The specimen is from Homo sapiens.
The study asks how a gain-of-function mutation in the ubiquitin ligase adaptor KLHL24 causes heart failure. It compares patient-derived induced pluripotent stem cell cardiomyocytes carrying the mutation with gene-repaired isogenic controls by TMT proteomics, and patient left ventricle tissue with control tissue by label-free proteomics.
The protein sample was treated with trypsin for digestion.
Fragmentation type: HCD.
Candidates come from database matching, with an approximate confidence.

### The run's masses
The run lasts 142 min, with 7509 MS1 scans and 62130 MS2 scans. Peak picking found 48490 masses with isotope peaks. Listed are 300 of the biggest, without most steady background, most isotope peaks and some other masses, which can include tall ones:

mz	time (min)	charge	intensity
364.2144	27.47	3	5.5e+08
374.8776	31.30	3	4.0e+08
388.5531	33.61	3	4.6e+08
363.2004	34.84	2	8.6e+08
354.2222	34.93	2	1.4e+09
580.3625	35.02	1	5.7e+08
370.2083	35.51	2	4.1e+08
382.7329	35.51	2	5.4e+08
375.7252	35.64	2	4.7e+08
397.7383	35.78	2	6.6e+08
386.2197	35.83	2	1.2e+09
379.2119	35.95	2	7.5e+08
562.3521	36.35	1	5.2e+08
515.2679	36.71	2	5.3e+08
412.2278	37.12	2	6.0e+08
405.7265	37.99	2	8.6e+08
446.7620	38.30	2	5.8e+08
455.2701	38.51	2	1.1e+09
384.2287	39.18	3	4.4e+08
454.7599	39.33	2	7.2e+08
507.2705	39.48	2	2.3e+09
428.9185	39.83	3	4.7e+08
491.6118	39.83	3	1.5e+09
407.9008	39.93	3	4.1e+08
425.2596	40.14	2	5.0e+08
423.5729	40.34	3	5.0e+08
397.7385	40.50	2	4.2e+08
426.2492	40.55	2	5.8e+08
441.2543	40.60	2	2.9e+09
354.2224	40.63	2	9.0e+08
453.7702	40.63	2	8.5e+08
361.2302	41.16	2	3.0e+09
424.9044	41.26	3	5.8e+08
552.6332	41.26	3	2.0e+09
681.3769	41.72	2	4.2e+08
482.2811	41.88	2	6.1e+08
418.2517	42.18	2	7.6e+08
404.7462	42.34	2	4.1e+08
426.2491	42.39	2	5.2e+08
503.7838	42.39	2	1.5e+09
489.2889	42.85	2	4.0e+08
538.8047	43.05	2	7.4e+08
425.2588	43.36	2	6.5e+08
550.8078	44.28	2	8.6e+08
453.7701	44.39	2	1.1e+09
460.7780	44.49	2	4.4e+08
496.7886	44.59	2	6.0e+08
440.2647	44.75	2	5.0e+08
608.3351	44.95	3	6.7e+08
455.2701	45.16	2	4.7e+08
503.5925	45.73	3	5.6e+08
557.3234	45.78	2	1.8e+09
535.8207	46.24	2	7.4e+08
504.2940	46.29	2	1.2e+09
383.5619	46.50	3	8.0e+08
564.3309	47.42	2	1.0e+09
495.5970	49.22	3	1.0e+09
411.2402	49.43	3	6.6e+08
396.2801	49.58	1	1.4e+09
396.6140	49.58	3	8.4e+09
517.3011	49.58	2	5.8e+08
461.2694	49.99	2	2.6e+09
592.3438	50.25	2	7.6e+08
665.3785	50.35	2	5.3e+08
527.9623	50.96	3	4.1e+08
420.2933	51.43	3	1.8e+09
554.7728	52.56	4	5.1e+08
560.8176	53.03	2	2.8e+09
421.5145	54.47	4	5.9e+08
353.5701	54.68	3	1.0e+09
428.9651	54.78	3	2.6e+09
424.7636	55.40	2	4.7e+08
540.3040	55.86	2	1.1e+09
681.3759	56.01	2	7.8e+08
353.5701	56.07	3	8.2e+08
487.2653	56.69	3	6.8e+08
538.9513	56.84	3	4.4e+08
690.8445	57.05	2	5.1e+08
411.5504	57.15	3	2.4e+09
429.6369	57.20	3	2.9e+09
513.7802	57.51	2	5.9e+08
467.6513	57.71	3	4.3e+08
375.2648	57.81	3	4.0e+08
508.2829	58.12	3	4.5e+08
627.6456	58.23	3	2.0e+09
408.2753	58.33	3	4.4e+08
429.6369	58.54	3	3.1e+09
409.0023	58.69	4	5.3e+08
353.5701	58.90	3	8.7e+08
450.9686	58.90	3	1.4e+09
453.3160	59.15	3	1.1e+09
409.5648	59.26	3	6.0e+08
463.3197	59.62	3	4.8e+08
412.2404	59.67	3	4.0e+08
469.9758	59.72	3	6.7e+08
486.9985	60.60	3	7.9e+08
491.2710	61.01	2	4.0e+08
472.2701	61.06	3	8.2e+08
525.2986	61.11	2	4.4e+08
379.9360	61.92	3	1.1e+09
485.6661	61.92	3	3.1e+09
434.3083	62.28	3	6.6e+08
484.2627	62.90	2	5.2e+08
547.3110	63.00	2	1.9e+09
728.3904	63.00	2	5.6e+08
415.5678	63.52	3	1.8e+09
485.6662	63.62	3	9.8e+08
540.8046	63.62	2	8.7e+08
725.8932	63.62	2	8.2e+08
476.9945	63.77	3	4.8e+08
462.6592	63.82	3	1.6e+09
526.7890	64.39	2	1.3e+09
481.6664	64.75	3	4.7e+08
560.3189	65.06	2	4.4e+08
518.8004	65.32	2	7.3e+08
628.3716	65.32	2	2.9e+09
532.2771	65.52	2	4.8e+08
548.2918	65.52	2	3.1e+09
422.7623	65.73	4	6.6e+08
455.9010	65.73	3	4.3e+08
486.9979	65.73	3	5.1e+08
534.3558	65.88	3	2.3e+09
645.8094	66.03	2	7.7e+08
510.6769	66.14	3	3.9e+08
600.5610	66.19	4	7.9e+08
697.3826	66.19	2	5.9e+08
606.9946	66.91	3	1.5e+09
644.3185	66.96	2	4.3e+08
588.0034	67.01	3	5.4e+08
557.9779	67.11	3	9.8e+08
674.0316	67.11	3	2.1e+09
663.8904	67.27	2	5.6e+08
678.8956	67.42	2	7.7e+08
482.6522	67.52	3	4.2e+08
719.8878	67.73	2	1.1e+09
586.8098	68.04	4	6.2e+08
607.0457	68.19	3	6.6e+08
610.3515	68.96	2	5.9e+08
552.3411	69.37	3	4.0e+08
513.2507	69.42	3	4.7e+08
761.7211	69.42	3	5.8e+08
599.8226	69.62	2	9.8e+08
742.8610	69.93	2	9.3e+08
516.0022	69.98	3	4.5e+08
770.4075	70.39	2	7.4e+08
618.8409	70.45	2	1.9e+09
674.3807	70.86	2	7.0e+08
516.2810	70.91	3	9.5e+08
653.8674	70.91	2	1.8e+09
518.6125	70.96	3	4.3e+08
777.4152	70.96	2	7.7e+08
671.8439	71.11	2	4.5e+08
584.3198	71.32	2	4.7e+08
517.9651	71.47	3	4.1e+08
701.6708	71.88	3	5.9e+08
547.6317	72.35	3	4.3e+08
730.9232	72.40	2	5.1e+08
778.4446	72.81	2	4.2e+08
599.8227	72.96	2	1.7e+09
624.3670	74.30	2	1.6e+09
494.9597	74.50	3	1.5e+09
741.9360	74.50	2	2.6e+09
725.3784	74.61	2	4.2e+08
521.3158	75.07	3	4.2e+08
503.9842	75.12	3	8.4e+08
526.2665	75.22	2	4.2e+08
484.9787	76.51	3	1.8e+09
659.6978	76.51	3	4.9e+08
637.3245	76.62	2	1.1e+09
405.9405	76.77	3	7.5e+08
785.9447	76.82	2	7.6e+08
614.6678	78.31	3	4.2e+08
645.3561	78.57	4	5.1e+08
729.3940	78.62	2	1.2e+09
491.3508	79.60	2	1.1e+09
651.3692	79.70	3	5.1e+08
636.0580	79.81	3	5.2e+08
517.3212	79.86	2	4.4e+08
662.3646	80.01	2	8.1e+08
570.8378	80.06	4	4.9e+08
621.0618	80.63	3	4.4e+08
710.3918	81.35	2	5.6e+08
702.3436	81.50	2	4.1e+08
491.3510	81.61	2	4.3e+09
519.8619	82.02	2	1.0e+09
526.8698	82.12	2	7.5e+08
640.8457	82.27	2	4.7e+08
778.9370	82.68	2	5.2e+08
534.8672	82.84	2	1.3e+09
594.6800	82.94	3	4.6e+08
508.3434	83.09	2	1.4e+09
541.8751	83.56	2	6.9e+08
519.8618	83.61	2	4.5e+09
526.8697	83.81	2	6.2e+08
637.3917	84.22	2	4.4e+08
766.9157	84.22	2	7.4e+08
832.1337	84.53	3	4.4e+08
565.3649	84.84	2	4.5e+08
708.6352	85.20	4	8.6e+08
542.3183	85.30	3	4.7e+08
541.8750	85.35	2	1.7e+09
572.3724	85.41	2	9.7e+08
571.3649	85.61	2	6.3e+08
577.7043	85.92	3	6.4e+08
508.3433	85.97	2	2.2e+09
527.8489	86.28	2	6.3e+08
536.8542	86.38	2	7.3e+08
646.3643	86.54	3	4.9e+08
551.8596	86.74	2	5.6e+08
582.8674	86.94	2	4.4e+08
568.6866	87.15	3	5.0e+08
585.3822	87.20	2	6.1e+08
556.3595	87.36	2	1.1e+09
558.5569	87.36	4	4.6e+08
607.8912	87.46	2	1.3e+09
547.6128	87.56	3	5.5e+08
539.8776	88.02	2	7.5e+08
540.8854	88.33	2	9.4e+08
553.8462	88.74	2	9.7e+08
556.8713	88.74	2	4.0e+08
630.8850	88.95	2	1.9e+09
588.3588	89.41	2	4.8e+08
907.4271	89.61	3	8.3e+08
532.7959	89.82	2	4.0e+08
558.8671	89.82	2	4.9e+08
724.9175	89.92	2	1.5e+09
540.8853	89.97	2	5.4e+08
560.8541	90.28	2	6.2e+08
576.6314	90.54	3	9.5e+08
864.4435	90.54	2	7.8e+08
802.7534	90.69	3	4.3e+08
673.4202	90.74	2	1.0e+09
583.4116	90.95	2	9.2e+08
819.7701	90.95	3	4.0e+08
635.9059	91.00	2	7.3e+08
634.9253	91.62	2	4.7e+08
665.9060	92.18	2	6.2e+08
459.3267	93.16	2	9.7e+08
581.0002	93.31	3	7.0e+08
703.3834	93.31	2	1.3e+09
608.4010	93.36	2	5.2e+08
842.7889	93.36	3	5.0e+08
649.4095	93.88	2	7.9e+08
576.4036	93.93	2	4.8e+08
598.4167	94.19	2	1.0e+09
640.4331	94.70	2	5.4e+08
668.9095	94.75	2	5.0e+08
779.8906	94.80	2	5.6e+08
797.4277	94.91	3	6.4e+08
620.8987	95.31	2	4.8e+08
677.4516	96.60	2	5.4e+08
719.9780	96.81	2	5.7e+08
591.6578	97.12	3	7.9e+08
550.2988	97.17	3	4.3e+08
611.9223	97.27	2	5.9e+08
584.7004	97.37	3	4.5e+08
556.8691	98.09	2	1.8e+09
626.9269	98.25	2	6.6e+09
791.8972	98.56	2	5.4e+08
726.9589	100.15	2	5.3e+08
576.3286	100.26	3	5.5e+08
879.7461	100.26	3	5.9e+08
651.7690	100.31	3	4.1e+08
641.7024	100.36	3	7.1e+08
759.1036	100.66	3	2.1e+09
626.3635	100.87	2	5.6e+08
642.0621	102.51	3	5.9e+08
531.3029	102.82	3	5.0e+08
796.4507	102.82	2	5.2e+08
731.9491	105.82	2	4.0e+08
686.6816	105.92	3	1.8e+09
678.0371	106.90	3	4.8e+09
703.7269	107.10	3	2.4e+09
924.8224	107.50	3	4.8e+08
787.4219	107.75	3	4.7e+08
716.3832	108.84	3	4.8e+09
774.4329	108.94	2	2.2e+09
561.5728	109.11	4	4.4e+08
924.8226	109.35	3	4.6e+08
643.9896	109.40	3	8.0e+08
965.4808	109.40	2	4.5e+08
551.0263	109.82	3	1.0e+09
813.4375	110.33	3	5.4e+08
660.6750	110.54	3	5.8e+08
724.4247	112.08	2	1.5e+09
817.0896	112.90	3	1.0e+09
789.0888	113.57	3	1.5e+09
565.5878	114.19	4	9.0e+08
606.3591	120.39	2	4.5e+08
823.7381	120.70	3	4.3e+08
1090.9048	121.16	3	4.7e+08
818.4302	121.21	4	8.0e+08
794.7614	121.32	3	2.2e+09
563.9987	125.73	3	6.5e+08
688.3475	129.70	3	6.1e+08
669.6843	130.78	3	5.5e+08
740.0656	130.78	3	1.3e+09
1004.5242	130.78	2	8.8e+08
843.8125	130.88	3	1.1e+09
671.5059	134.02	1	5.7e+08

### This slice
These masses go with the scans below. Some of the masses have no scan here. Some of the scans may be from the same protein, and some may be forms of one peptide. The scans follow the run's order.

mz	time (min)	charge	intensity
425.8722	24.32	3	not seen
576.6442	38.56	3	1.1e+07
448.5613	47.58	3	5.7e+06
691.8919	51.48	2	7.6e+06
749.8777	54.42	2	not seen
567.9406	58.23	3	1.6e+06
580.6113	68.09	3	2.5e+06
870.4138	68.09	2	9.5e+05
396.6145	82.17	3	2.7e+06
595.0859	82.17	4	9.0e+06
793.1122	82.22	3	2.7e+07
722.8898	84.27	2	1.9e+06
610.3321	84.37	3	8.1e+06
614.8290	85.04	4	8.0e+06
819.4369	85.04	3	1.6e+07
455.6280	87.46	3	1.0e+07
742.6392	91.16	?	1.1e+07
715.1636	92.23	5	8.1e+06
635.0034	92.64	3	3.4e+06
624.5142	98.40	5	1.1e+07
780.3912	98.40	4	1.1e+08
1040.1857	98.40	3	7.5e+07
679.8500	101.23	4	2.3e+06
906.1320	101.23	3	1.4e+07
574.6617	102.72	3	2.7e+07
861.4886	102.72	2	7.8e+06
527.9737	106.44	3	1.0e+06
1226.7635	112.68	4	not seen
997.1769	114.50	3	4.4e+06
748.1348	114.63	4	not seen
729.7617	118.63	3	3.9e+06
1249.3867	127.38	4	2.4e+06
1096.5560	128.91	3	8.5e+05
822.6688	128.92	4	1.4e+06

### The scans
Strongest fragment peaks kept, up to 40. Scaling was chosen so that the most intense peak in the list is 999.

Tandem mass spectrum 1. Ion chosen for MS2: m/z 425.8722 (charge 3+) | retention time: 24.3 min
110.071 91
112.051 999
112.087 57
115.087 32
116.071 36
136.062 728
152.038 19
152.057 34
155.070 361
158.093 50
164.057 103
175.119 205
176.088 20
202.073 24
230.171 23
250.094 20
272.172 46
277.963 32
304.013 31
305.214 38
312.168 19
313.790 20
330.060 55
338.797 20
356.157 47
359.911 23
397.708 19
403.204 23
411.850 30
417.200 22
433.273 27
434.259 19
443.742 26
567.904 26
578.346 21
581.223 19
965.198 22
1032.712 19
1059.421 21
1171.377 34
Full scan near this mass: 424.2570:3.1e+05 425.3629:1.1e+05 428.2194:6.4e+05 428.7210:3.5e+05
Rank 1: no confident match

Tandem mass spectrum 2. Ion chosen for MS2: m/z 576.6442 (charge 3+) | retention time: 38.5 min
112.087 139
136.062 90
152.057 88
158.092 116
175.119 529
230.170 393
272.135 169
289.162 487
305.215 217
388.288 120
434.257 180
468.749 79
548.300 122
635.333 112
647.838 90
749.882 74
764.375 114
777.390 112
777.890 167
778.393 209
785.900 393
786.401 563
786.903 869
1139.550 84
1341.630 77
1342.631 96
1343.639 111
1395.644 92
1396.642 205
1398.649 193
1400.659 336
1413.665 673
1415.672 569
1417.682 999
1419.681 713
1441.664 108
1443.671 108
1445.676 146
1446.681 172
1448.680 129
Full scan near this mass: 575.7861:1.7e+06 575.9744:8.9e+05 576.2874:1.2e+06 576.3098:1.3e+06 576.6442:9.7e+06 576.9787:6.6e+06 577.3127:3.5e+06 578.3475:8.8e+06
Rank 1: [TMTpro]-ENSENK[TMTpro]ENR
Confidence: very high
Protein: Ubiquitin-associated protein 2 (UBAP2, Q5T6F2)
Assigned peaks: 175.119 is y1, 289.162 is y2, 305.215 is intact tag, 434.257 is b1, 272.135 is y2-17, 112.087 is R-17 immonium, 548.300 is b2, 158.092 is y1-17, 764.375 is b4, 635.333 is b3, 647.838 is y8(2+)

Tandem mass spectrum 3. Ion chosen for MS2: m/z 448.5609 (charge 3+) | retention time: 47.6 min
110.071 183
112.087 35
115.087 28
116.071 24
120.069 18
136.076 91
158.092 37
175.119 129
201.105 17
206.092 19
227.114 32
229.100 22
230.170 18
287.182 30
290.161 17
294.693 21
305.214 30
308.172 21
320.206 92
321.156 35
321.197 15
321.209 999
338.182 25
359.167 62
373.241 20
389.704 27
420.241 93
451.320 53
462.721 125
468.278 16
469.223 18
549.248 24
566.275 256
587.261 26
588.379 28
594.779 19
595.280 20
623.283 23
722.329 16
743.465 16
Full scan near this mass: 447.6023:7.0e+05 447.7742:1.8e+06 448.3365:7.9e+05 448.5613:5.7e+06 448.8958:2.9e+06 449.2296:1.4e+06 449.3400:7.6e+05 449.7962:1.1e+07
Rank 1: [TMTpro]-DSRDPMYR
Confidence: very high
Protein: Nuclear receptor coactivator 5 (NCOA5, Q9HCD5)
Assigned peaks: 566.275 is y4, 175.119 is y1, 462.721 is y7(2+), 420.241 is b1, 136.076 is Y immonium, 359.167 is internal-SRD, 158.092 is y1-17, 321.156 is y2-17, 112.087 is R-17 immonium, 305.214 is intact tag, 389.704 is b4(2+), 338.182 is y2, 549.248 is y4-17, 469.223 is y3

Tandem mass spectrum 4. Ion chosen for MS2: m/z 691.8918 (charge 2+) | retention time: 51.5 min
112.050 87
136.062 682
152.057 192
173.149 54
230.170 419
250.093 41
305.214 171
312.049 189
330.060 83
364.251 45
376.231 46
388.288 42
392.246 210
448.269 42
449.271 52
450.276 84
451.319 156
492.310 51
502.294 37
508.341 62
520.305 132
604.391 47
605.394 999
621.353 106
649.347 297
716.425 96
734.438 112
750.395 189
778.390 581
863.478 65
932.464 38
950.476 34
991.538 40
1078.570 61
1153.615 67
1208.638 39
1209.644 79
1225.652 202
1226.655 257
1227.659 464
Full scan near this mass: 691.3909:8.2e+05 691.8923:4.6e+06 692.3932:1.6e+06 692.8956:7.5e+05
Rank 1: [TMTpro]-SQEEPGK[TMTpro]
Confidence: very high
Protein: Forkhead box protein K1 (FOXK1, P85037) (or a close relative)
Assigned peaks: 605.394 is y3, 778.390 is b4, 649.347 is b3, 392.246 is b1, 750.395 is a4, 305.214 is intact tag, 451.319 is y1, 520.305 is b2, 734.438 is y4, 621.353 is a3, 716.425 is y4-18, 863.478 is y5, 508.341 is y2, 492.310 is a2, 364.251 is a1, 991.538 is y6, 932.464 is b6, 502.294 is b2-18

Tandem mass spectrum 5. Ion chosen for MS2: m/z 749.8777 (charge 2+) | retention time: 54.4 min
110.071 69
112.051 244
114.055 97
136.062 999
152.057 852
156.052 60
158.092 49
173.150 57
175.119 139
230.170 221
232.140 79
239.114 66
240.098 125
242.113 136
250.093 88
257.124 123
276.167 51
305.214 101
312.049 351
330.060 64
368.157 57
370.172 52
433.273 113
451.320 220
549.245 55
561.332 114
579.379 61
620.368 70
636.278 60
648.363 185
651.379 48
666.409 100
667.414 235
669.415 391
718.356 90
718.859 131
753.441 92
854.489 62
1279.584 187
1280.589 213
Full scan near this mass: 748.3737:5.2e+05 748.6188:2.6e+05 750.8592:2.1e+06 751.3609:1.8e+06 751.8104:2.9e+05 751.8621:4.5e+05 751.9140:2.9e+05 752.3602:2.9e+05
Rank 1: [Acetyl]-AQQQM[Oxidation]TSSQK[TMTpro]
Confidence: high
Protein: Ubiquitin-conjugating enzyme E2 R2 (UBE2R2, Q712K3)
Assigned peaks: 451.320 is y1, 242.113 is b2, 305.214 is intact tag, 666.409 is y3, 114.055 is b1, 753.441 is y4, 854.489 is y5, 579.379 is y2, 370.172 is b3

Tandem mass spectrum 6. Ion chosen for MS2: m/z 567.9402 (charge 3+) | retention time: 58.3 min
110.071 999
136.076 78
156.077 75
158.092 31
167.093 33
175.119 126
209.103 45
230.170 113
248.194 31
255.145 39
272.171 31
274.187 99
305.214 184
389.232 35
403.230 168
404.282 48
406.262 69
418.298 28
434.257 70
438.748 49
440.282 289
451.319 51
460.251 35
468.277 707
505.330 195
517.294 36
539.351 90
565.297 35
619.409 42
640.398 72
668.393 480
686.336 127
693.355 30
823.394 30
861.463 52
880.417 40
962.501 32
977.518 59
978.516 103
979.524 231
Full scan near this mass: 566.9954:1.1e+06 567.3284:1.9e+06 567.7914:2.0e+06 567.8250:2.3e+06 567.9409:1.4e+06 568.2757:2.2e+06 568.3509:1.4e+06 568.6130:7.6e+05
Rank 1: [TMTpro]-EMQEGHGGWNPR
Confidence: very high
Protein: E3 ubiquitin-protein ligase MIB2 (MIB2, Q96AX9)
Assigned peaks: 110.071 is H immonium, 305.214 is intact tag, 686.336 is y6, 175.119 is y1, 434.257 is b1, 406.262 is a1, 880.417 is y8, 255.145 is y2-17, 565.297 is b2, 272.171 is y2, 158.092 is y1-17, 823.394 is y7, 693.355 is b3

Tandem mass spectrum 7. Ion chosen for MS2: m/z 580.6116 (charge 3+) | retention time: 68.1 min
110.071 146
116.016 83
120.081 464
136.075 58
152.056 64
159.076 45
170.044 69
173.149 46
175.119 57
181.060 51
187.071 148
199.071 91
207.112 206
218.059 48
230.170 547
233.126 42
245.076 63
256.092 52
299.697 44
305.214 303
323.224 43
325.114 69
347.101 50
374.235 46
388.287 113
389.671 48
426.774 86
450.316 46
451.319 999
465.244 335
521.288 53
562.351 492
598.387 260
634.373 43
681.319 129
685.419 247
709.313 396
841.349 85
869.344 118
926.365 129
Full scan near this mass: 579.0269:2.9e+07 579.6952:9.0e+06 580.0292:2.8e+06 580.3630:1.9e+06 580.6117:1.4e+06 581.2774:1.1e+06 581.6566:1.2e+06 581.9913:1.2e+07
Rank 1: [TMTpro]-C[Carbamidomethyl]DEC[Carbamidomethyl]GESFK[TMTpro]
Confidence: very high
Protein: Zinc finger protein 22 (ZNF22, P17026)
Assigned peaks: 451.319 is y1, 120.081 is F immonium, 709.313 is b3, 465.244 is b1, 305.214 is intact tag, 598.387 is y2, 685.419 is y3, 187.071 is internal-GE, 926.365 is b5, 681.319 is a3, 869.344 is b4, 841.349 is a4, 245.076 is internal-DE, 347.101 is internal-EC[Carbamidomethyl]G, 218.059 is internal-C[Carbamidomethyl]G, 159.076 is internal-GE-28, 299.697 is y2(2+)

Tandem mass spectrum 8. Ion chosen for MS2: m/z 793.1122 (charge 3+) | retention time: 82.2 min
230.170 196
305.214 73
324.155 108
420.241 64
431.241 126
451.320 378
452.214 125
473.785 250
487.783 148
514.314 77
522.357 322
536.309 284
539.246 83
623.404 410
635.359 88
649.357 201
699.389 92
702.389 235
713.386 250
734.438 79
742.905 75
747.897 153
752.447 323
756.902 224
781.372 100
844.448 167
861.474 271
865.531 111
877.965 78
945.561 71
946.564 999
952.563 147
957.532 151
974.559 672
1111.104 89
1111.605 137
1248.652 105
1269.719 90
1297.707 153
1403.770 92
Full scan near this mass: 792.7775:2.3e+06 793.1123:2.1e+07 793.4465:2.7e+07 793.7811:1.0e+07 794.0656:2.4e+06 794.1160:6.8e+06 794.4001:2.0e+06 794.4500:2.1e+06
Rank 1: [TMTpro]-DREVGIPPEQSLETAK[TMTpro]
Confidence: very high
Protein: Actin-related protein 3 (ACTR3, P61158)
Assigned peaks: 946.564 is a6, 974.559 is b6, 623.404 is y3, 451.320 is y1, 752.447 is y4, 522.357 is y2, 536.309 is b7(2+), 861.474 is b5, 713.386 is b10(2+), 702.389 is y10(2+), 756.902 is b11(2+), 649.357 is b9(2+), 844.448 is b5-17, 1297.707 is b9, 747.897 is b11-18(2+), 957.532 is b6-17, 487.783 is b6(2+), 952.563 is y6, 431.241 is b5(2+), 452.214 is internal-PPEQ, 865.531 is y5, 324.155 is internal-PPE, 1403.770 is y10, 1269.719 is a9, 539.246 is internal-PPEQS, 734.438 is y4-18, 877.965 is b13(2+), 305.214 is intact tag, 420.241 is b1

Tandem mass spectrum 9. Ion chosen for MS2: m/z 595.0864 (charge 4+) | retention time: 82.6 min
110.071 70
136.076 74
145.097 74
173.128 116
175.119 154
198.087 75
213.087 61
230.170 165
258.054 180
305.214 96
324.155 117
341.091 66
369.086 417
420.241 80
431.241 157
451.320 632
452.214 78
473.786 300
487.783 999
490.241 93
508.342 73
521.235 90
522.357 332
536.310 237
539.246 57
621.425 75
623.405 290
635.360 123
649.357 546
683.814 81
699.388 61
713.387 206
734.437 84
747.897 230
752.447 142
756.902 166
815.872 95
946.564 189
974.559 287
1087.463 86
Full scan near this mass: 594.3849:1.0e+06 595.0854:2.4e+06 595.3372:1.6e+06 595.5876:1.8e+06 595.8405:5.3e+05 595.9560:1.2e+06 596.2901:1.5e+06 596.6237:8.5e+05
Same neutral mass as scan 8, in a different charge state and at about the same time. Recurring here: that scan's b7(2+), b9(2+), b10(2+), b11(2+), y1, y2, y3 and y4.
Rank 1: [TMTpro]-DREVGIPPEQSLETAK[TMTpro]
Confidence: very high
Protein: Actin-related protein 3 (ACTR3, P61158)
Assigned peaks: 487.783 is b6(2+), 451.320 is y1, 649.357 is b9(2+), 522.357 is y2, 623.405 is y3, 974.559 is b6, 536.310 is b7(2+), 747.897 is b11-18(2+), 713.387 is b10(2+), 946.564 is a6, 756.902 is b11(2+), 431.241 is b5(2+), 752.447 is y4, 324.155 is internal-PPE, 305.214 is intact tag, 734.437 is y4-18, 420.241 is b1, 452.214 is internal-PPEQ, 539.246 is internal-PPEQS

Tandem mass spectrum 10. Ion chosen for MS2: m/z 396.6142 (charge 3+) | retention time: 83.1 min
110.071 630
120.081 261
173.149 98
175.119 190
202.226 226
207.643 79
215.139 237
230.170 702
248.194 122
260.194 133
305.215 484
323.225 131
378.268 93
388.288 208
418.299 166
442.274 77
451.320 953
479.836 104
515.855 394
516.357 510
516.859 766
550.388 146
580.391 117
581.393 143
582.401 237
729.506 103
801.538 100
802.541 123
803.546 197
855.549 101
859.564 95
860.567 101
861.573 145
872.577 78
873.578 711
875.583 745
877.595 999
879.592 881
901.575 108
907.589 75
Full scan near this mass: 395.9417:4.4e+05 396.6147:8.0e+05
Rank 1: unidentified

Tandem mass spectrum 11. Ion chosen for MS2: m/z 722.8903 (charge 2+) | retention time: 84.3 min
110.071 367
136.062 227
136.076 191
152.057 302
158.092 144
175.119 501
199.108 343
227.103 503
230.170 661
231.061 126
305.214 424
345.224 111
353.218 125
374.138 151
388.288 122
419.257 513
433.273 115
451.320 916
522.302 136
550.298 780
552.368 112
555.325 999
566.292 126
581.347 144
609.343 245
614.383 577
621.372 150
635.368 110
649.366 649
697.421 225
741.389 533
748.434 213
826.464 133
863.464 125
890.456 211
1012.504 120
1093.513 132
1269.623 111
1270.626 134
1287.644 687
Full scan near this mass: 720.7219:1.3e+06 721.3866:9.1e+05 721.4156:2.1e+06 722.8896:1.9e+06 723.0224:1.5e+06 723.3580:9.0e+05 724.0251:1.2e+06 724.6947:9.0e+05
Rank 1: [TMTpro]-QGVDADIN[Ammonia-loss]GLR
Confidence: moderate
Protein: Keratin, type I cytoskeletal 9 (KRT9, P35527) (or a close relative), if the peptide is right
Assigned peaks: 555.325 is y5, 741.389 is y7, 175.119 is y1, 305.214 is intact tag, 890.456 is b6, 158.092 is y1-17, 1012.504 is y10, 433.273 is b1, 345.224 is y3

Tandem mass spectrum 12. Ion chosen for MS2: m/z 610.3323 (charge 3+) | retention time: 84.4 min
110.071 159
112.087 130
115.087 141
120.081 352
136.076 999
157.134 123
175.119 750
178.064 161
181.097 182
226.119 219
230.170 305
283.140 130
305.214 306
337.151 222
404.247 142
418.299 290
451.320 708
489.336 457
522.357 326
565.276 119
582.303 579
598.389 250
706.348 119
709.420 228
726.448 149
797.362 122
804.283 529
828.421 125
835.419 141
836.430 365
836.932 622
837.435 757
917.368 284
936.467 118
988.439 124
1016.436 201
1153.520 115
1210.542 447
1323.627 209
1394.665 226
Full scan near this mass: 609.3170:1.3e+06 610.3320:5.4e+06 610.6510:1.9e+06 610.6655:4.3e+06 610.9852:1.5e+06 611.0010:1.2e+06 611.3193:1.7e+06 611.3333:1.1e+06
Rank 1: [TMTpro]-LALGGC[Carbamidomethyl]TNRPFYR
Confidence: high
Protein: Small ribosomal subunit protein bS16m (MRPS16, Q9Y3D3)
Assigned peaks: 136.076 is Y immonium, 175.119 is y1, 582.303 is y4, 489.336 is b2, 1210.542 is y10-17, 120.081 is F immonium, 305.214 is intact tag, 418.299 is b1, 1394.665 is y12-17, 1323.627 is y11-17, 835.419 is y6-17, 283.140 is y4-17(2+), 112.087 is R-17 immonium, 706.348 is y12(2+), 565.276 is y4-17, 936.467 is y7-17, 1153.520 is y9-17

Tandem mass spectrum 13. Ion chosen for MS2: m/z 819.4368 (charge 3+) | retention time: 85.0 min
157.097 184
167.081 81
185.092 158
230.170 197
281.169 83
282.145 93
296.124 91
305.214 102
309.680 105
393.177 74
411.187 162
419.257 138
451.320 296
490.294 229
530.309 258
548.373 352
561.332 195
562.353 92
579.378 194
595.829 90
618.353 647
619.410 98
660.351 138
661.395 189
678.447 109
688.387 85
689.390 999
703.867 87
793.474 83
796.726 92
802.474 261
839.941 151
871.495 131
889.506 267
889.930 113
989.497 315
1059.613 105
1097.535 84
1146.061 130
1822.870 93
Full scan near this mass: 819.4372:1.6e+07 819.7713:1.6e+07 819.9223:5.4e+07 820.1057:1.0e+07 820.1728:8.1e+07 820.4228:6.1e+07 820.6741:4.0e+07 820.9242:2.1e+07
Rank 1: [TMTpro]-RGDALIEMESEQDVQK[TMTpro]
Confidence: very high
Protein: G-rich sequence factor 1 (GRSF1, Q12849)
Assigned peaks: 989.497 is y15-18(2+), 451.320 is y1, 530.309 is b7(2+), 579.378 is y2, 660.351 is b9(2+), 889.930 is b13(2+), 678.447 is y3, 1059.613 is b7, 305.214 is intact tag, 562.353 is y2-17, 595.829 is b8(2+), 703.867 is b10(2+), 793.474 is y4

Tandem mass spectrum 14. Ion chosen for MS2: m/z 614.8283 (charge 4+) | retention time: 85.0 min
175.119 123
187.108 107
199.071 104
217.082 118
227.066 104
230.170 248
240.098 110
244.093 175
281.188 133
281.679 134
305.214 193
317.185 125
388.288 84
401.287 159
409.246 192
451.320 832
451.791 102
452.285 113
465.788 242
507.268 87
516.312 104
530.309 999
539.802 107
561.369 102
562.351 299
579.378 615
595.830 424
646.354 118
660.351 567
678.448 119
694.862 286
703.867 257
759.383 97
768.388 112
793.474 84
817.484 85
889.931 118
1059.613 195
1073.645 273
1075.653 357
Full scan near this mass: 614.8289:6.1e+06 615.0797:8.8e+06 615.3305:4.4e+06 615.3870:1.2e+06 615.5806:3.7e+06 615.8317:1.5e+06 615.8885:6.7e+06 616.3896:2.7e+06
The same neutral mass as scan 13, at another charge and at about the same time. Recurring here: that scan's b8(2+), b9(2+), b10(2+), b13(2+), y1, y2, y3 and y4.
Rank 1: [TMTpro]-RGDALIEMESEQDVQK[TMTpro]
Confidence: very high
Protein: G-rich sequence factor 1 (GRSF1, Q12849)
Assigned peaks: 530.309 is b7(2+), 451.320 is y1, 579.378 is y2, 660.351 is b9(2+), 595.830 is b8(2+), 562.351 is y2-17, 694.862 is b10-18(2+), 703.867 is b10(2+), 465.788 is b6(2+), 1059.613 is b7, 305.214 is intact tag, 409.246 is b5(2+), 244.093 is internal-QD, 281.679 is y2-17(2+), 317.185 is b3(2+), 678.448 is y3, 217.082 is internal-ES, 889.931 is b13(2+), 768.388 is b11(2+), 199.071 is internal-ES-18, 561.369 is y2-18, 759.383 is b11-18(2+), 817.484 is b5, 793.474 is y4

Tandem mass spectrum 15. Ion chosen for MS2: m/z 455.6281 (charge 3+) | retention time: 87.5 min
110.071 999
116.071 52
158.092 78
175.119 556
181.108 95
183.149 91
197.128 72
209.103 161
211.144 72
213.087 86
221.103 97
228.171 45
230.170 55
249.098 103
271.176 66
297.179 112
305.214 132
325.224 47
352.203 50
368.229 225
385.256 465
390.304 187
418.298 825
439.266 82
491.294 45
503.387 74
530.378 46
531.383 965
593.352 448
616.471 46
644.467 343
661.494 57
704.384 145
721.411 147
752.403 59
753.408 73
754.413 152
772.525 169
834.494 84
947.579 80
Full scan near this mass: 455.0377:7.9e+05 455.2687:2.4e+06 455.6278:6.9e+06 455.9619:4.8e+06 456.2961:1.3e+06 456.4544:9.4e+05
Rank 1: [TMTpro]-LLLQHAPLR
Confidence: very high
Protein: Testis-expressed protein 10 (TEX10, Q9NXF1)
Assigned peaks: 110.071 is H immonium, 531.383 is b2, 418.298 is b1, 175.119 is y1, 385.256 is y3, 593.352 is y5, 644.467 is b3, 368.229 is y3-17, 390.304 is a1, 772.525 is b4, 209.103 is internal-HA, 721.411 is y6, 704.384 is y6-17, 305.214 is intact tag, 297.179 is y5(2+), 181.108 is internal-HA-28, 183.149 is internal-PL-28, 834.494 is y7, 439.266 is y4-17, 947.579 is y8, 158.092 is y1-17, 503.387 is a2, 211.144 is internal-PL, 271.176 is y2-17, 616.471 is a3

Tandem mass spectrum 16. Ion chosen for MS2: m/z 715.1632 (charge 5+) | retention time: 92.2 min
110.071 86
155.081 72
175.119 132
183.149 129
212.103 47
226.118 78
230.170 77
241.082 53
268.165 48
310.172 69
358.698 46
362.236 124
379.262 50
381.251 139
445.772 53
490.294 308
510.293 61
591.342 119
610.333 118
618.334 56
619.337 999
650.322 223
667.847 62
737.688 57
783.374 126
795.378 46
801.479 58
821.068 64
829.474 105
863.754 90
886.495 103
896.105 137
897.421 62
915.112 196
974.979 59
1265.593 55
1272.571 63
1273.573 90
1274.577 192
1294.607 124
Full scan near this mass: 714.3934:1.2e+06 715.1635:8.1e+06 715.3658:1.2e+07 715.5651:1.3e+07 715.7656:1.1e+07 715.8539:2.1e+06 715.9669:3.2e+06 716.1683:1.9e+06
Rank 1: [TMTpro]-GQEPLGPGALHFDLRDDDDAEEEGPK[TMTpro]R
Confidence: very high
Protein: Ribosome quality control complex subunit TCF25 (TCF25, Q9BQ70)
Assigned peaks: 619.337 is b3, 490.294 is b2, 650.322 is y14(3+), 915.112 is y22(3+), 381.251 is y4(2+), 896.105 is y21(3+), 175.119 is y1, 783.374 is y17(3+), 362.236 is b1, 591.342 is a3, 610.333 is y8(2+), 829.474 is b5, 886.495 is b6, 863.754 is y20(3+), 110.071 is H immonium, 226.118 is internal-PGA, 155.081 is internal-GP, 821.068 is y18(3+), 667.847 is y9(2+), 510.293 is y6(2+), 974.979 is y14(2+), 801.479 is a5, 737.688 is y16(3+), 445.772 is y5(2+), 268.165 is internal-PLG, 212.103 is internal-GPG

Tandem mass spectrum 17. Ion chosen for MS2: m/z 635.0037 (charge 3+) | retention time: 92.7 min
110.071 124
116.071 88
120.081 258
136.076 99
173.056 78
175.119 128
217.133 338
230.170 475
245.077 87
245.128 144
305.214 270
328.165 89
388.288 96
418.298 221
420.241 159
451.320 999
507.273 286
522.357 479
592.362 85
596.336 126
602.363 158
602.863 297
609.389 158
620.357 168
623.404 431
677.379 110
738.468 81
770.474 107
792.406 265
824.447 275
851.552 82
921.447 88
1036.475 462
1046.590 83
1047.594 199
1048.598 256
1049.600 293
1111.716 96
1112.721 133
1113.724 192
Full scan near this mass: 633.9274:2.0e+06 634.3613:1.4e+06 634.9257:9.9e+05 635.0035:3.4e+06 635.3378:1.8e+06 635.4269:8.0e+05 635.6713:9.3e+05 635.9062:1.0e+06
Rank 1: [TMTpro]-DSIGDEDPFTAK[TMTpro]
Confidence: very high
Protein: Intraflagellar transport protein 122 homolog (IFT122, Q9HBG6)
Assigned peaks: 451.320 is y1, 522.357 is y2, 1036.475 is b7, 623.404 is y3, 217.133 is internal-PF-28, 507.273 is b2, 305.214 is intact tag, 792.406 is b5, 120.081 is F immonium, 620.357 is b3, 420.241 is b1, 245.128 is internal-PF, 677.379 is b4, 770.474 is y4, 921.447 is b6, 245.077 is internal-DE, 592.362 is a3, 173.056 is internal-GD

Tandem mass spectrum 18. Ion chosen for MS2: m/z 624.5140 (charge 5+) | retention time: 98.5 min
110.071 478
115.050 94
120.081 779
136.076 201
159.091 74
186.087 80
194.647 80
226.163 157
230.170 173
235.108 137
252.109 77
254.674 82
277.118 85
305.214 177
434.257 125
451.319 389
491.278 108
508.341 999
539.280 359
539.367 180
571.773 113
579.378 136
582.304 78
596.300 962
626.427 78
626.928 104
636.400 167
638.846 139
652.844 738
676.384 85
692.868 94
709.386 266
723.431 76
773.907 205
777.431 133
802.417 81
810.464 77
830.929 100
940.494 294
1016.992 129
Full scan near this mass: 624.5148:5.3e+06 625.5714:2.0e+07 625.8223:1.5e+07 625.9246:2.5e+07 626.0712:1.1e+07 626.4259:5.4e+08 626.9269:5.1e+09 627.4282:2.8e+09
Rank 1: [TMTpro]-EIETYHNLLEGGQEDFESSGAGK[TMTpro]
Confidence: very high
Protein: Keratin, type I cytoskeletal 9 (KRT9, P35527) (or a close relative)
Assigned peaks: 508.341 is y2, 596.300 is b7(2+), 120.081 is F immonium, 652.844 is b8(2+), 110.071 is H immonium, 451.319 is y1, 539.280 is b6(2+), 940.494 is b5, 709.386 is b9(2+), 773.907 is b10(2+), 136.076 is Y immonium, 305.214 is intact tag, 636.400 is y4, 226.163 is y1(2+), 579.378 is y3, 777.431 is b4, 1016.992 is b15(2+), 434.257 is b1, 830.929 is b12(2+), 115.050 is internal-GG, 277.118 is internal-FE, 676.384 is b3, 254.674 is y2(2+), 802.417 is b11(2+), 186.087 is internal-GQ, 252.109 is internal-HN, 810.464 is y6, 723.431 is y5

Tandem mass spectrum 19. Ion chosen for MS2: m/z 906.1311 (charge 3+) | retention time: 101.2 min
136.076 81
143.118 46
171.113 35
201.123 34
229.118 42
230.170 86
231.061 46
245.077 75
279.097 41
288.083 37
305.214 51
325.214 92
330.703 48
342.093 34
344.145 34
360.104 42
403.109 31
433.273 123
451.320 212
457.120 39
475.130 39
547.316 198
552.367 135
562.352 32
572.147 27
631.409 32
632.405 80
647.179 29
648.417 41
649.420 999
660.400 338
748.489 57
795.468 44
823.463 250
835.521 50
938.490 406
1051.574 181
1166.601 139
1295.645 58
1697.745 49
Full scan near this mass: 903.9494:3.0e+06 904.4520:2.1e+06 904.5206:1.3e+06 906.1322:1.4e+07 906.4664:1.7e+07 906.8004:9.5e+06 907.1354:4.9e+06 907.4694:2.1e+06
Rank 1: [TMTpro]-QNLYDLDEDDDGIASVPTK[TMTpro]
Confidence: very high
Protein: Polymerase delta-interacting protein 3 (POLDIP3, Q9BY77)
Assigned peaks: 649.420 is y3, 938.490 is b5, 660.400 is b3, 823.463 is b4, 451.320 is y1, 547.316 is b2, 1051.574 is b6, 1166.601 is b7, 552.367 is y2, 433.273 is b1, 325.214 is y3(2+), 136.076 is Y immonium, 632.405 is a3, 245.077 is internal-DE, 1295.645 is b8, 748.489 is y4, 305.214 is intact tag, 835.521 is y5, 1697.745 is b12, 231.061 is internal-DD, 143.118 is internal-GI-28, 795.468 is a4, 229.118 is internal-DL, 360.104 is internal-DED, 279.097 is internal-YD, 475.130 is internal-DEDD, 288.083 is internal-DDG, 171.113 is internal-GI, 342.093 is internal-DED-18, 201.123 is internal-DL-28, 344.145 is internal-DLD, 631.409 is y3-18, 403.109 is internal-DDDG

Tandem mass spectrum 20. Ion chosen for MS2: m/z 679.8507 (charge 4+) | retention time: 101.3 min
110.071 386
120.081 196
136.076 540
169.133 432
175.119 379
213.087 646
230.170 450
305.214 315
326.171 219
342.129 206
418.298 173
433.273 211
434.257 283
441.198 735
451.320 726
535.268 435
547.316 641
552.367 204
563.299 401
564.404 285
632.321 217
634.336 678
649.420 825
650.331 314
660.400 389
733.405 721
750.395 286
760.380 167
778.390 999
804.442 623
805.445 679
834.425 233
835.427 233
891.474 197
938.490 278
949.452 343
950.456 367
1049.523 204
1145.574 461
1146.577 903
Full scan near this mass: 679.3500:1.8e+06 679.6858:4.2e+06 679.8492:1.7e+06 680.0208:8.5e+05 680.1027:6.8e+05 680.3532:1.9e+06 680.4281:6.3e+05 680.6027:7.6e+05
Same neutral mass as scan 19, in a different charge state and at about the same time. The peaks in common include scan 19's b1, b2, b3, b5, y1, y2 and y3.
Rank 1: [TMTpro]-QNLYDLDEDDDGIASVPTK[TMTpro]
Confidence: high
Protein: Polymerase delta-interacting protein 3 (POLDIP3, Q9BY77)
Assigned peaks: 649.420 is y3, 451.320 is y1, 805.445 is b4-18, 547.316 is b2, 136.076 is Y immonium, 660.400 is b3, 305.214 is intact tag, 938.490 is b5, 433.273 is b1, 552.367 is y2
Likely interfering peptide: [TMTpro]-EESQIPVDEVFFHR/3 at m/z 679.35, with 175.119 is y1, 563.299 is b2, 650.331 is b3, 778.390 is b4, 834.425 is y6, 891.474 is b5, 949.452 is y7, 1145.574 is y9

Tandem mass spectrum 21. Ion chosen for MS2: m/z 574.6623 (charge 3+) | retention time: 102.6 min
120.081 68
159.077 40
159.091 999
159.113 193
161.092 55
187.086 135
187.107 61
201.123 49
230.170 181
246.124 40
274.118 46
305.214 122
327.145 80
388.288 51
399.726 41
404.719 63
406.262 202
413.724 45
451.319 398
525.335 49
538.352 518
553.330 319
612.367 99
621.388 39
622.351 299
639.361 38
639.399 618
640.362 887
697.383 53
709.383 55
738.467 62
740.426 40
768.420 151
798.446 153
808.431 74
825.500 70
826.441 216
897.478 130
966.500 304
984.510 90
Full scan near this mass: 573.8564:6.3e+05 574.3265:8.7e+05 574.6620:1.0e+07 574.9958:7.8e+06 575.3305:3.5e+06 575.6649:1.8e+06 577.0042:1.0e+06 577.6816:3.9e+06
Rank 1: [TMTpro]-TFSWASVTSK[TMTpro]
Confidence: very high
Protein: Ras GTPase-activating protein-binding protein 1 (G3BP1, Q13283)
Assigned peaks: 159.091 is W immonium, 640.362 is b3, 639.399 is y3, 538.352 is y2, 451.319 is y1, 553.330 is b2, 966.500 is b6-18, 622.351 is b3-18, 826.441 is b4, 406.262 is b1, 159.113 is internal-SV-28, 798.446 is a4, 897.478 is b5, 305.214 is intact tag, 612.367 is a3, 984.510 is b6, 808.431 is b4-18, 825.500 is y5, 120.081 is F immonium, 738.467 is y4, 187.107 is internal-SV, 201.123 is internal-VT, 525.335 is a2, 274.118 is internal-SW, 246.124 is internal-SW-28, 159.077 is internal-AS, 621.388 is y3-18

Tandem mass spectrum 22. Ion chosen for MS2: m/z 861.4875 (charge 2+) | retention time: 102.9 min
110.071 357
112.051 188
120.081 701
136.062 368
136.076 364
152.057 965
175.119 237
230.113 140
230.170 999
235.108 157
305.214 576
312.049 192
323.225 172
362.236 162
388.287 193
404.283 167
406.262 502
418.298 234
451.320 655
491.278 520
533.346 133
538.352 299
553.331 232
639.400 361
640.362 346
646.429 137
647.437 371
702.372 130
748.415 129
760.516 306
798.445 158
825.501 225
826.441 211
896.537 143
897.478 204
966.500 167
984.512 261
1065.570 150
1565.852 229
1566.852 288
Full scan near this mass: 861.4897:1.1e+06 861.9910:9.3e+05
Same neutral mass as scan 21, at another charge and at about the same time. Shared peaks include that scan's b3, b4, b5, b6, y1, y2, y3 and y5.
Rank 1: [TMTpro]-TFSWASVTSK[TMTpro]
Confidence: very high
Protein: Ras GTPase-activating protein-binding protein 1 (G3BP1, Q13283)
Assigned peaks: 120.081 is F immonium, 451.320 is y1, 305.214 is intact tag, 406.262 is b1, 639.400 is y3, 640.362 is b3, 538.352 is y2, 984.512 is b6, 553.331 is b2, 825.501 is y5, 826.441 is b4, 897.478 is b5, 966.500 is b6-18, 798.445 is a4, 1065.570 is b7-18, 896.537 is y6

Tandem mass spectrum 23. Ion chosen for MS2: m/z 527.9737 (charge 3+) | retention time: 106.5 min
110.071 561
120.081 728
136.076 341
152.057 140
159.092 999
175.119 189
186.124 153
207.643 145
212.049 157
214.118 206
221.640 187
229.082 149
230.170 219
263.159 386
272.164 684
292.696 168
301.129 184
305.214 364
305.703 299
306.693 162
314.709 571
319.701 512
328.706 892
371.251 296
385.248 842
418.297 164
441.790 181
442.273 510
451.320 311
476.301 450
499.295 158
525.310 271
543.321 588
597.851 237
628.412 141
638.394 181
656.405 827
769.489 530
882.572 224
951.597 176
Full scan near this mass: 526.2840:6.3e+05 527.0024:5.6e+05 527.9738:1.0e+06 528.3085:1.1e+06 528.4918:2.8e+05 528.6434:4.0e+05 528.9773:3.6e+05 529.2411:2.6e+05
Rank 1: unidentified

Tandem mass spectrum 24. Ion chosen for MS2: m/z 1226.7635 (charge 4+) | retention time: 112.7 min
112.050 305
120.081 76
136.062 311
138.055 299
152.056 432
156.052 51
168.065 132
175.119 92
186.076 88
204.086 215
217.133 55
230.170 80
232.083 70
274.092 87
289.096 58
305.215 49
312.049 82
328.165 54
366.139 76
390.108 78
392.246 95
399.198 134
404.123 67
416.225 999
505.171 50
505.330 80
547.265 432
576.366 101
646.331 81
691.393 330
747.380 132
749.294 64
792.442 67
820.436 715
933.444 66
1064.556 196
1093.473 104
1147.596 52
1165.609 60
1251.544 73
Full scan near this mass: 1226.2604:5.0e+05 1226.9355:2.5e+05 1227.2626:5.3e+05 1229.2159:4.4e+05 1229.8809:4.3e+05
Rank 1: [TMTpro]-SLADEPFTC[Carbamidomethyl]QDSELLC[Carbamidomethyl]NDC[Carbamidomethyl]YC[Carbamidomethyl]SAFSSQC[Carbamidomethyl]SAC[Carbamidomethyl]GETVMPGSR selected as M+3
Confidence: high
Protein: Four and a half LIM domains protein 3 (FHL3, Q13643)
Assigned peaks: 416.225 is y4, 820.436 is b5, 547.265 is y5, 691.393 is b4, 1064.556 is b7, 399.198 is y4-17, 747.380 is y7, 1093.473 is y10, 576.366 is b3, 392.246 is b1, 175.119 is y1, 646.331 is y6, 505.330 is b2, 390.108 is internal-C[Carbamidomethyl]ND, 120.081 is F immonium, 1251.544 is y12, 404.123 is internal-C[Carbamidomethyl]QD, 792.442 is a5, 933.444 is y9, 749.294 is internal-PFTC[Carbamidomethyl]QD, 1165.609 is b8, 289.096 is internal-C[Carbamidomethyl]Q, 1147.596 is b8-18, 505.171 is internal-TC[Carbamidomethyl]QD, 305.215 is intact tag

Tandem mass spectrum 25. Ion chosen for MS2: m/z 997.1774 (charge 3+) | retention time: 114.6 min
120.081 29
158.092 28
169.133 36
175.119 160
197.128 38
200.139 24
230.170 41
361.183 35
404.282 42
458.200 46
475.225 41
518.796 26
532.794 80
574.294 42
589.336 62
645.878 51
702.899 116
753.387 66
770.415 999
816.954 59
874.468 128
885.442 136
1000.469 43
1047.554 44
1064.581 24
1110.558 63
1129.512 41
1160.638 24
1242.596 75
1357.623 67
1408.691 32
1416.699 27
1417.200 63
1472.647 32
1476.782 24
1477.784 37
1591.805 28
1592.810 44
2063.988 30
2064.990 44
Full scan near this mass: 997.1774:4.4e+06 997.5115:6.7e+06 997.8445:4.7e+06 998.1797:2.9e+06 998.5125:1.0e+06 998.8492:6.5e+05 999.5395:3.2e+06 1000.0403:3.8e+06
Rank 1: [TMTpro]-VNNRFELINIDDLEDDPVVNGER
Confidence: very high
Protein: Ribosome quality control complex subunit TCF25 (TCF25, Q9BQ70)
Assigned peaks: 770.415 is y7, 175.119 is y1, 885.442 is y8, 874.468 is b12(2+), 702.899 is b9(2+), 532.794 is b6(2+), 1242.596 is y11, 1357.623 is y12, 753.387 is y7-17, 1110.558 is b16(2+), 589.336 is b7(2+), 816.954 is b11(2+), 645.878 is b8(2+), 458.200 is y4-17, 1047.554 is b6-17, 1000.469 is y9, 404.282 is b1, 574.294 is y5, 475.225 is y4, 1129.512 is y10, 197.128 is internal-PV, 169.133 is internal-PV-28, 361.183 is y3, 1472.647 is y13, 120.081 is F immonium, 158.092 is y1-17, 1160.638 is b7-17, 1064.581 is b6

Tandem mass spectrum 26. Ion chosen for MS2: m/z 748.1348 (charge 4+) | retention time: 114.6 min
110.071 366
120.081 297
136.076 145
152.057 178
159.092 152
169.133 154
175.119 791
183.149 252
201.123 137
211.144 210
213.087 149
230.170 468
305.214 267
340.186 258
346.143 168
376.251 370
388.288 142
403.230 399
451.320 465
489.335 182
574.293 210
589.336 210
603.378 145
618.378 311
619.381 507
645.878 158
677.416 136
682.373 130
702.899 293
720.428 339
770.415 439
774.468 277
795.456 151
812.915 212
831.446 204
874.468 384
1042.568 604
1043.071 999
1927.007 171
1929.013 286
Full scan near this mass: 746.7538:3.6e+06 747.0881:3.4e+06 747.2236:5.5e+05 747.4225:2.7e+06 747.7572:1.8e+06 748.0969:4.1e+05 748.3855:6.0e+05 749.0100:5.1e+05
The same neutral mass as scan 25, at another charge and at about the same time. The peaks in common include scan 25's b7(2+), b8(2+), b9(2+), b12(2+), y1, y5 and y7.
Rank 1: [TMTpro]-VNNRFELINIDDLEDDPVVNGER
Confidence: high
Protein: Ribosome quality control complex subunit TCF25 (TCF25, Q9BQ70)
Assigned peaks: 175.119 is y1, 770.415 is y7, 874.468 is b12(2+), 120.081 is F immonium, 702.899 is b9(2+), 305.214 is intact tag, 574.293 is y5, 589.336 is b7(2+), 645.878 is b8(2+)

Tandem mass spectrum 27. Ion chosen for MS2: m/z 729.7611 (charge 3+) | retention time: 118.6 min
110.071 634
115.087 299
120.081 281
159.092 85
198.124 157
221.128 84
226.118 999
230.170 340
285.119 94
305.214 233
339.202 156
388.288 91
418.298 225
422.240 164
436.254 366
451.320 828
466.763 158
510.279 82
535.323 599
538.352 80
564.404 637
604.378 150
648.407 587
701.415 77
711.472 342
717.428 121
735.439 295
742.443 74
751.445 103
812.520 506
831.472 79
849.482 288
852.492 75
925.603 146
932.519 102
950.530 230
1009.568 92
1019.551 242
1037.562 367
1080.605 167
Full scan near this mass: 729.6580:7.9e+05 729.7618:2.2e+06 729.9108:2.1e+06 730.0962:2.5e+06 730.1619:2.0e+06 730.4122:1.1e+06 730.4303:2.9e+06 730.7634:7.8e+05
Rank 1: [TMTpro]-MVLSNTSPQITFLK[TMTpro]
Confidence: very high
Protein: Pyridine nucleotide-disulfide oxidoreductase domain-containing protein 2 (PYROXD2, Q8N2H3)
Assigned peaks: 226.118 is internal-PQ, 451.320 is y1, 564.404 is y2, 535.323 is b2, 648.407 is b3, 812.520 is y4, 1037.562 is b7, 436.254 is b1, 711.472 is y3, 735.439 is b4, 849.482 is b5, 120.081 is F immonium, 1019.551 is b7-18, 305.214 is intact tag, 950.530 is b6, 198.124 is internal-PQ-28, 339.202 is internal-PQI, 925.603 is y5, 717.428 is b4-18, 932.519 is b6-18, 1009.568 is a7, 831.472 is b5-18
Likely interfering peptide: [TMTpro]-LWFTLDHPPK[TMTpro]DWAYSK[TMTpro]/4 at m/z 729.91, with 538.352 is y2, 604.378 is b2, 701.415 is y3, 751.445 is b3, 852.492 is b4, 1080.605 is b6

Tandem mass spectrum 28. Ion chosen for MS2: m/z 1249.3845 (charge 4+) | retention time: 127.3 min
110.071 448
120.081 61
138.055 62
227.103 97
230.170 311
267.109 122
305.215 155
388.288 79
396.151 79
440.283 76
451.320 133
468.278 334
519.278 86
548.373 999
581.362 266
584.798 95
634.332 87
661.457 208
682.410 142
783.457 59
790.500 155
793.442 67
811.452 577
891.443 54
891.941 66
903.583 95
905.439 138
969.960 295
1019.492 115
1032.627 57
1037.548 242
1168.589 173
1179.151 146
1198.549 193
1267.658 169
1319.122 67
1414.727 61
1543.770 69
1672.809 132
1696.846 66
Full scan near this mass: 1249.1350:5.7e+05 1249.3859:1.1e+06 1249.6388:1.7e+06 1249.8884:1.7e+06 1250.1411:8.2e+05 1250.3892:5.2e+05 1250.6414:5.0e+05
Rank 1: [TMTpro]-YITEPEMVFEEHEVNEDIQPMTAFESEK[TMTpro]EIELPK[TMTpro] selected as M+1
Confidence: very high
Protein: G-rich sequence factor 1 (GRSF1, Q12849)
Assigned peaks: 548.373 is y2, 811.452 is b4, 110.071 is H immonium, 468.278 is b1, 969.960 is b13(2+), 581.362 is b2, 1037.548 is b6, 661.457 is y3, 1198.549 is b17(2+), 1168.589 is b7, 1267.658 is b8, 305.215 is intact tag, 790.500 is y4, 1179.151 is y15(2+), 682.410 is b3, 905.439 is b12(2+), 451.320 is y1, 1672.809 is b11, 267.109 is internal-EH, 1019.492 is b14(2+), 227.103 is internal-EP, 903.583 is y5, 396.151 is internal-EEH, 440.283 is a1, 1543.770 is b10, 1319.122 is b19(2+), 793.442 is b4-18, 1414.727 is b9, 120.081 is F immonium, 783.457 is a4, 1032.627 is y6

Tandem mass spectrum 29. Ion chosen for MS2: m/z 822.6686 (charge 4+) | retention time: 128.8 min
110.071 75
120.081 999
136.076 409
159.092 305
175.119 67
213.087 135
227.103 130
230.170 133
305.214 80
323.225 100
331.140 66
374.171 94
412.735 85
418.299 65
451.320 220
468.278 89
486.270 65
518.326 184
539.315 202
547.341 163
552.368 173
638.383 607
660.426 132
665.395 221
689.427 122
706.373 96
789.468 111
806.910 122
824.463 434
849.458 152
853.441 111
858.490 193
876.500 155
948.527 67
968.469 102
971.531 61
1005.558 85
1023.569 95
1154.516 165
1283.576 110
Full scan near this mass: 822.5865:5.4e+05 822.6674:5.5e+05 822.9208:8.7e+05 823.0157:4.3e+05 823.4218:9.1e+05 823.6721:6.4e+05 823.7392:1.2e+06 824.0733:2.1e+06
Rank 1: [TMTpro]-YAVWFGGSMLASTPEFYQVC[Carbamidomethyl]HTK[TMTpro]
Confidence: very high
Protein: Actin-related protein 3 (ACTR3, P61158)
Assigned peaks: 120.081 is F immonium, 638.383 is b3, 824.463 is b4, 136.076 is Y immonium, 159.092 is W immonium, 451.320 is y1, 539.315 is b2, 552.368 is y2, 849.458 is y4, 227.103 is internal-PE, 689.427 is y3, 806.910 is y10(2+), 374.171 is internal-PEF, 468.278 is b1, 305.214 is intact tag, 110.071 is H immonium, 948.527 is y5, 971.531 is b5

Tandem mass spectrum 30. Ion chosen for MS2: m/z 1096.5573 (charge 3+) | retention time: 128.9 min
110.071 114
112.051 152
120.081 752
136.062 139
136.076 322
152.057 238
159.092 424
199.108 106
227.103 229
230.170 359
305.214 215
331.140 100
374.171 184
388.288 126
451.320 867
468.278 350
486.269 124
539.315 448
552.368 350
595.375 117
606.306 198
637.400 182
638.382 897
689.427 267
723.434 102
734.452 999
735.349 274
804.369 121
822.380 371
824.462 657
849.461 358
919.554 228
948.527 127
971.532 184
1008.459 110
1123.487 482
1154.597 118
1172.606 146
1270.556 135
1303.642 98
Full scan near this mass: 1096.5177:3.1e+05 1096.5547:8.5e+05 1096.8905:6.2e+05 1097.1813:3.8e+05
Same neutral mass as scan 29, in a different charge state and at about the same time. The peaks in common include that scan's b3, b4, b5, y1, y2, y3, y4 and y5.
Rank 1: [TMTpro]-YAVWFGGSMLASTPEFYQVC[Carbamidomethyl]HTK[TMTpro]
Confidence: very high
Protein: Actin-related protein 3 (ACTR3, P61158)
Assigned peaks: 638.382 is b3, 451.320 is y1, 120.081 is F immonium, 824.462 is b4, 539.315 is b2, 159.092 is W immonium, 849.461 is y4, 552.368 is y2, 468.278 is b1, 136.076 is Y immonium, 689.427 is y3, 227.103 is internal-PE, 305.214 is intact tag, 374.171 is internal-PEF, 971.532 is b5, 1172.606 is b8, 948.527 is y5, 1154.597 is b8-18, 110.071 is H immonium, 199.108 is internal-TP, 1303.642 is b9
Likely interfering peptide: [TMTpro]-GEDESWDFGTGAGFYVDATEDPWK[TMTpro]/3 at m/z 1096.52, with 606.306 is b3, 637.400 is y2, 734.452 is y3, 735.349 is b4, 822.380 is b5, 1008.459 is b6, 1123.487 is b7, 1270.556 is b8

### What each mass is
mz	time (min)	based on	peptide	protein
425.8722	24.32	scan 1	unknown	-
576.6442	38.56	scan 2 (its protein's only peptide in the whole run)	[TMTpro]-ENSENK[TMTpro]ENR	UBAP2 (rests on one peptide)
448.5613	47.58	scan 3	[TMTpro]-DSRDPMYR	NCOA5
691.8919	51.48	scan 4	[TMTpro]-SQEEPGK[TMTpro]	FOXK1 (or a close relative)
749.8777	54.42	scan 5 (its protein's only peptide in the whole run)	[Acetyl]-AQQQM[Oxidation]TSSQK[TMTpro]	UBE2R2 (rests on one peptide)
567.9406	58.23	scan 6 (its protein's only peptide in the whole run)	[TMTpro]-EMQEGHGGWNPR	MIB2 (rests on one peptide)
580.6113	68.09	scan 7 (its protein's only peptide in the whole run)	[TMTpro]-C[Carbamidomethyl]DEC[Carbamidomethyl]GESFK[TMTpro]	ZNF22 (rests on one peptide)
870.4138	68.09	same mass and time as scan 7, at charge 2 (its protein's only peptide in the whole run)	[TMTpro]-C[Carbamidomethyl]DEC[Carbamidomethyl]GESFK[TMTpro]	ZNF22 (rests on one peptide)
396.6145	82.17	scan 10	unknown	-
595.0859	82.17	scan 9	[TMTpro]-DREVGIPPEQSLETAK[TMTpro]	ACTR3
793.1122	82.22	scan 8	[TMTpro]-DREVGIPPEQSLETAK[TMTpro]	ACTR3
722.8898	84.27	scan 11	[TMTpro]-QGVDADIN[Ammonia-loss]GLR (uncertain)	KRT9 (or a close relative), if the peptide is right
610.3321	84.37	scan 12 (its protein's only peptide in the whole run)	[TMTpro]-LALGGC[Carbamidomethyl]TNRPFYR	MRPS16 (rests on one peptide)
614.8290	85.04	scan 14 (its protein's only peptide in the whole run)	[TMTpro]-RGDALIEMESEQDVQK[TMTpro]	GRSF1 (rests on one peptide)
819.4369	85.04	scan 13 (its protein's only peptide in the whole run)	[TMTpro]-RGDALIEMESEQDVQK[TMTpro]	GRSF1 (rests on one peptide)
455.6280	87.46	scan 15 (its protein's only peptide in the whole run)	[TMTpro]-LLLQHAPLR	TEX10 (rests on one peptide)
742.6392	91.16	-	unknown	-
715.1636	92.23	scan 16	[TMTpro]-GQEPLGPGALHFDLRDDDDAEEEGPK[TMTpro]R	TCF25
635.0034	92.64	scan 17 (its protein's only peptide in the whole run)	[TMTpro]-DSIGDEDPFTAK[TMTpro]	IFT122 (rests on one peptide)
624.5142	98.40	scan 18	[TMTpro]-EIETYHNLLEGGQEDFESSGAGK[TMTpro]	KRT9 (or a close relative)
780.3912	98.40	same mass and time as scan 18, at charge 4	[TMTpro]-EIETYHNLLEGGQEDFESSGAGK[TMTpro]	KRT9 (or a close relative)
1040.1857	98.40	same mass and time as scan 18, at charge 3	[TMTpro]-EIETYHNLLEGGQEDFESSGAGK[TMTpro]	KRT9 (or a close relative)
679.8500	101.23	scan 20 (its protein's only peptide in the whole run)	[TMTpro]-QNLYDLDEDDDGIASVPTK[TMTpro]	POLDIP3 (rests on one peptide)
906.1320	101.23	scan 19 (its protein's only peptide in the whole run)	[TMTpro]-QNLYDLDEDDDGIASVPTK[TMTpro]	POLDIP3 (rests on one peptide)
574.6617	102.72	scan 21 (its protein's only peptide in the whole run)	[TMTpro]-TFSWASVTSK[TMTpro]	G3BP1 (rests on one peptide)
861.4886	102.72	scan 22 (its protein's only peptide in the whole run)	[TMTpro]-TFSWASVTSK[TMTpro]	G3BP1 (rests on one peptide)
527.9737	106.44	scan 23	unknown	-
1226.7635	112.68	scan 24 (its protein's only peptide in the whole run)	[TMTpro]-SLADEPFTC[Carbamidomethyl]QDSELLC[Carbamidomethyl]NDC[Carbamidomethyl]YC[Carbamidomethyl]SAFSSQC[Carbamidomethyl]SAC[Carbamidomethyl]GETVMPGSR selected as M+3	FHL3 (rests on one peptide)
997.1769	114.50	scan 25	[TMTpro]-VNNRFELINIDDLEDDPVVNGER	TCF25
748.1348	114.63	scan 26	[TMTpro]-VNNRFELINIDDLEDDPVVNGER	TCF25
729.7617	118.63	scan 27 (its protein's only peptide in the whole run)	[TMTpro]-MVLSNTSPQITFLK[TMTpro]	PYROXD2 (rests on one peptide)
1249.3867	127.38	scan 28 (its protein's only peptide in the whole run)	[TMTpro]-YITEPEMVFEEHEVNEDIQPMTAFESEK[TMTpro]EIELPK[TMTpro] selected as M+1	GRSF1 (rests on one peptide)
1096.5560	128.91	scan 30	[TMTpro]-YAVWFGGSMLASTPEFYQVC[Carbamidomethyl]HTK[TMTpro]	ACTR3
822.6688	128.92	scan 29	[TMTpro]-YAVWFGGSMLASTPEFYQVC[Carbamidomethyl]HTK[TMTpro]	ACTR3

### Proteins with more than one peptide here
- Scans 8, 9, 29 and 30: 2 peptides of Actin-related protein 3 (ACTR3, P61158). These scans cover residues 210-225 and 375-397 of its 418 residues.
- Scans 13, 14 and 28: 2 peptides of G-rich sequence factor 1 (GRSF1, Q12849). These scans cover residues 193-208 and 349-382 of its 480 residues.
- Scans 16, 25 and 26: 2 peptides of Ribosome quality control complex subunit TCF25 (TCF25, Q9BQ70). These scans cover residues 15-41 and 58-80 of its 676 residues.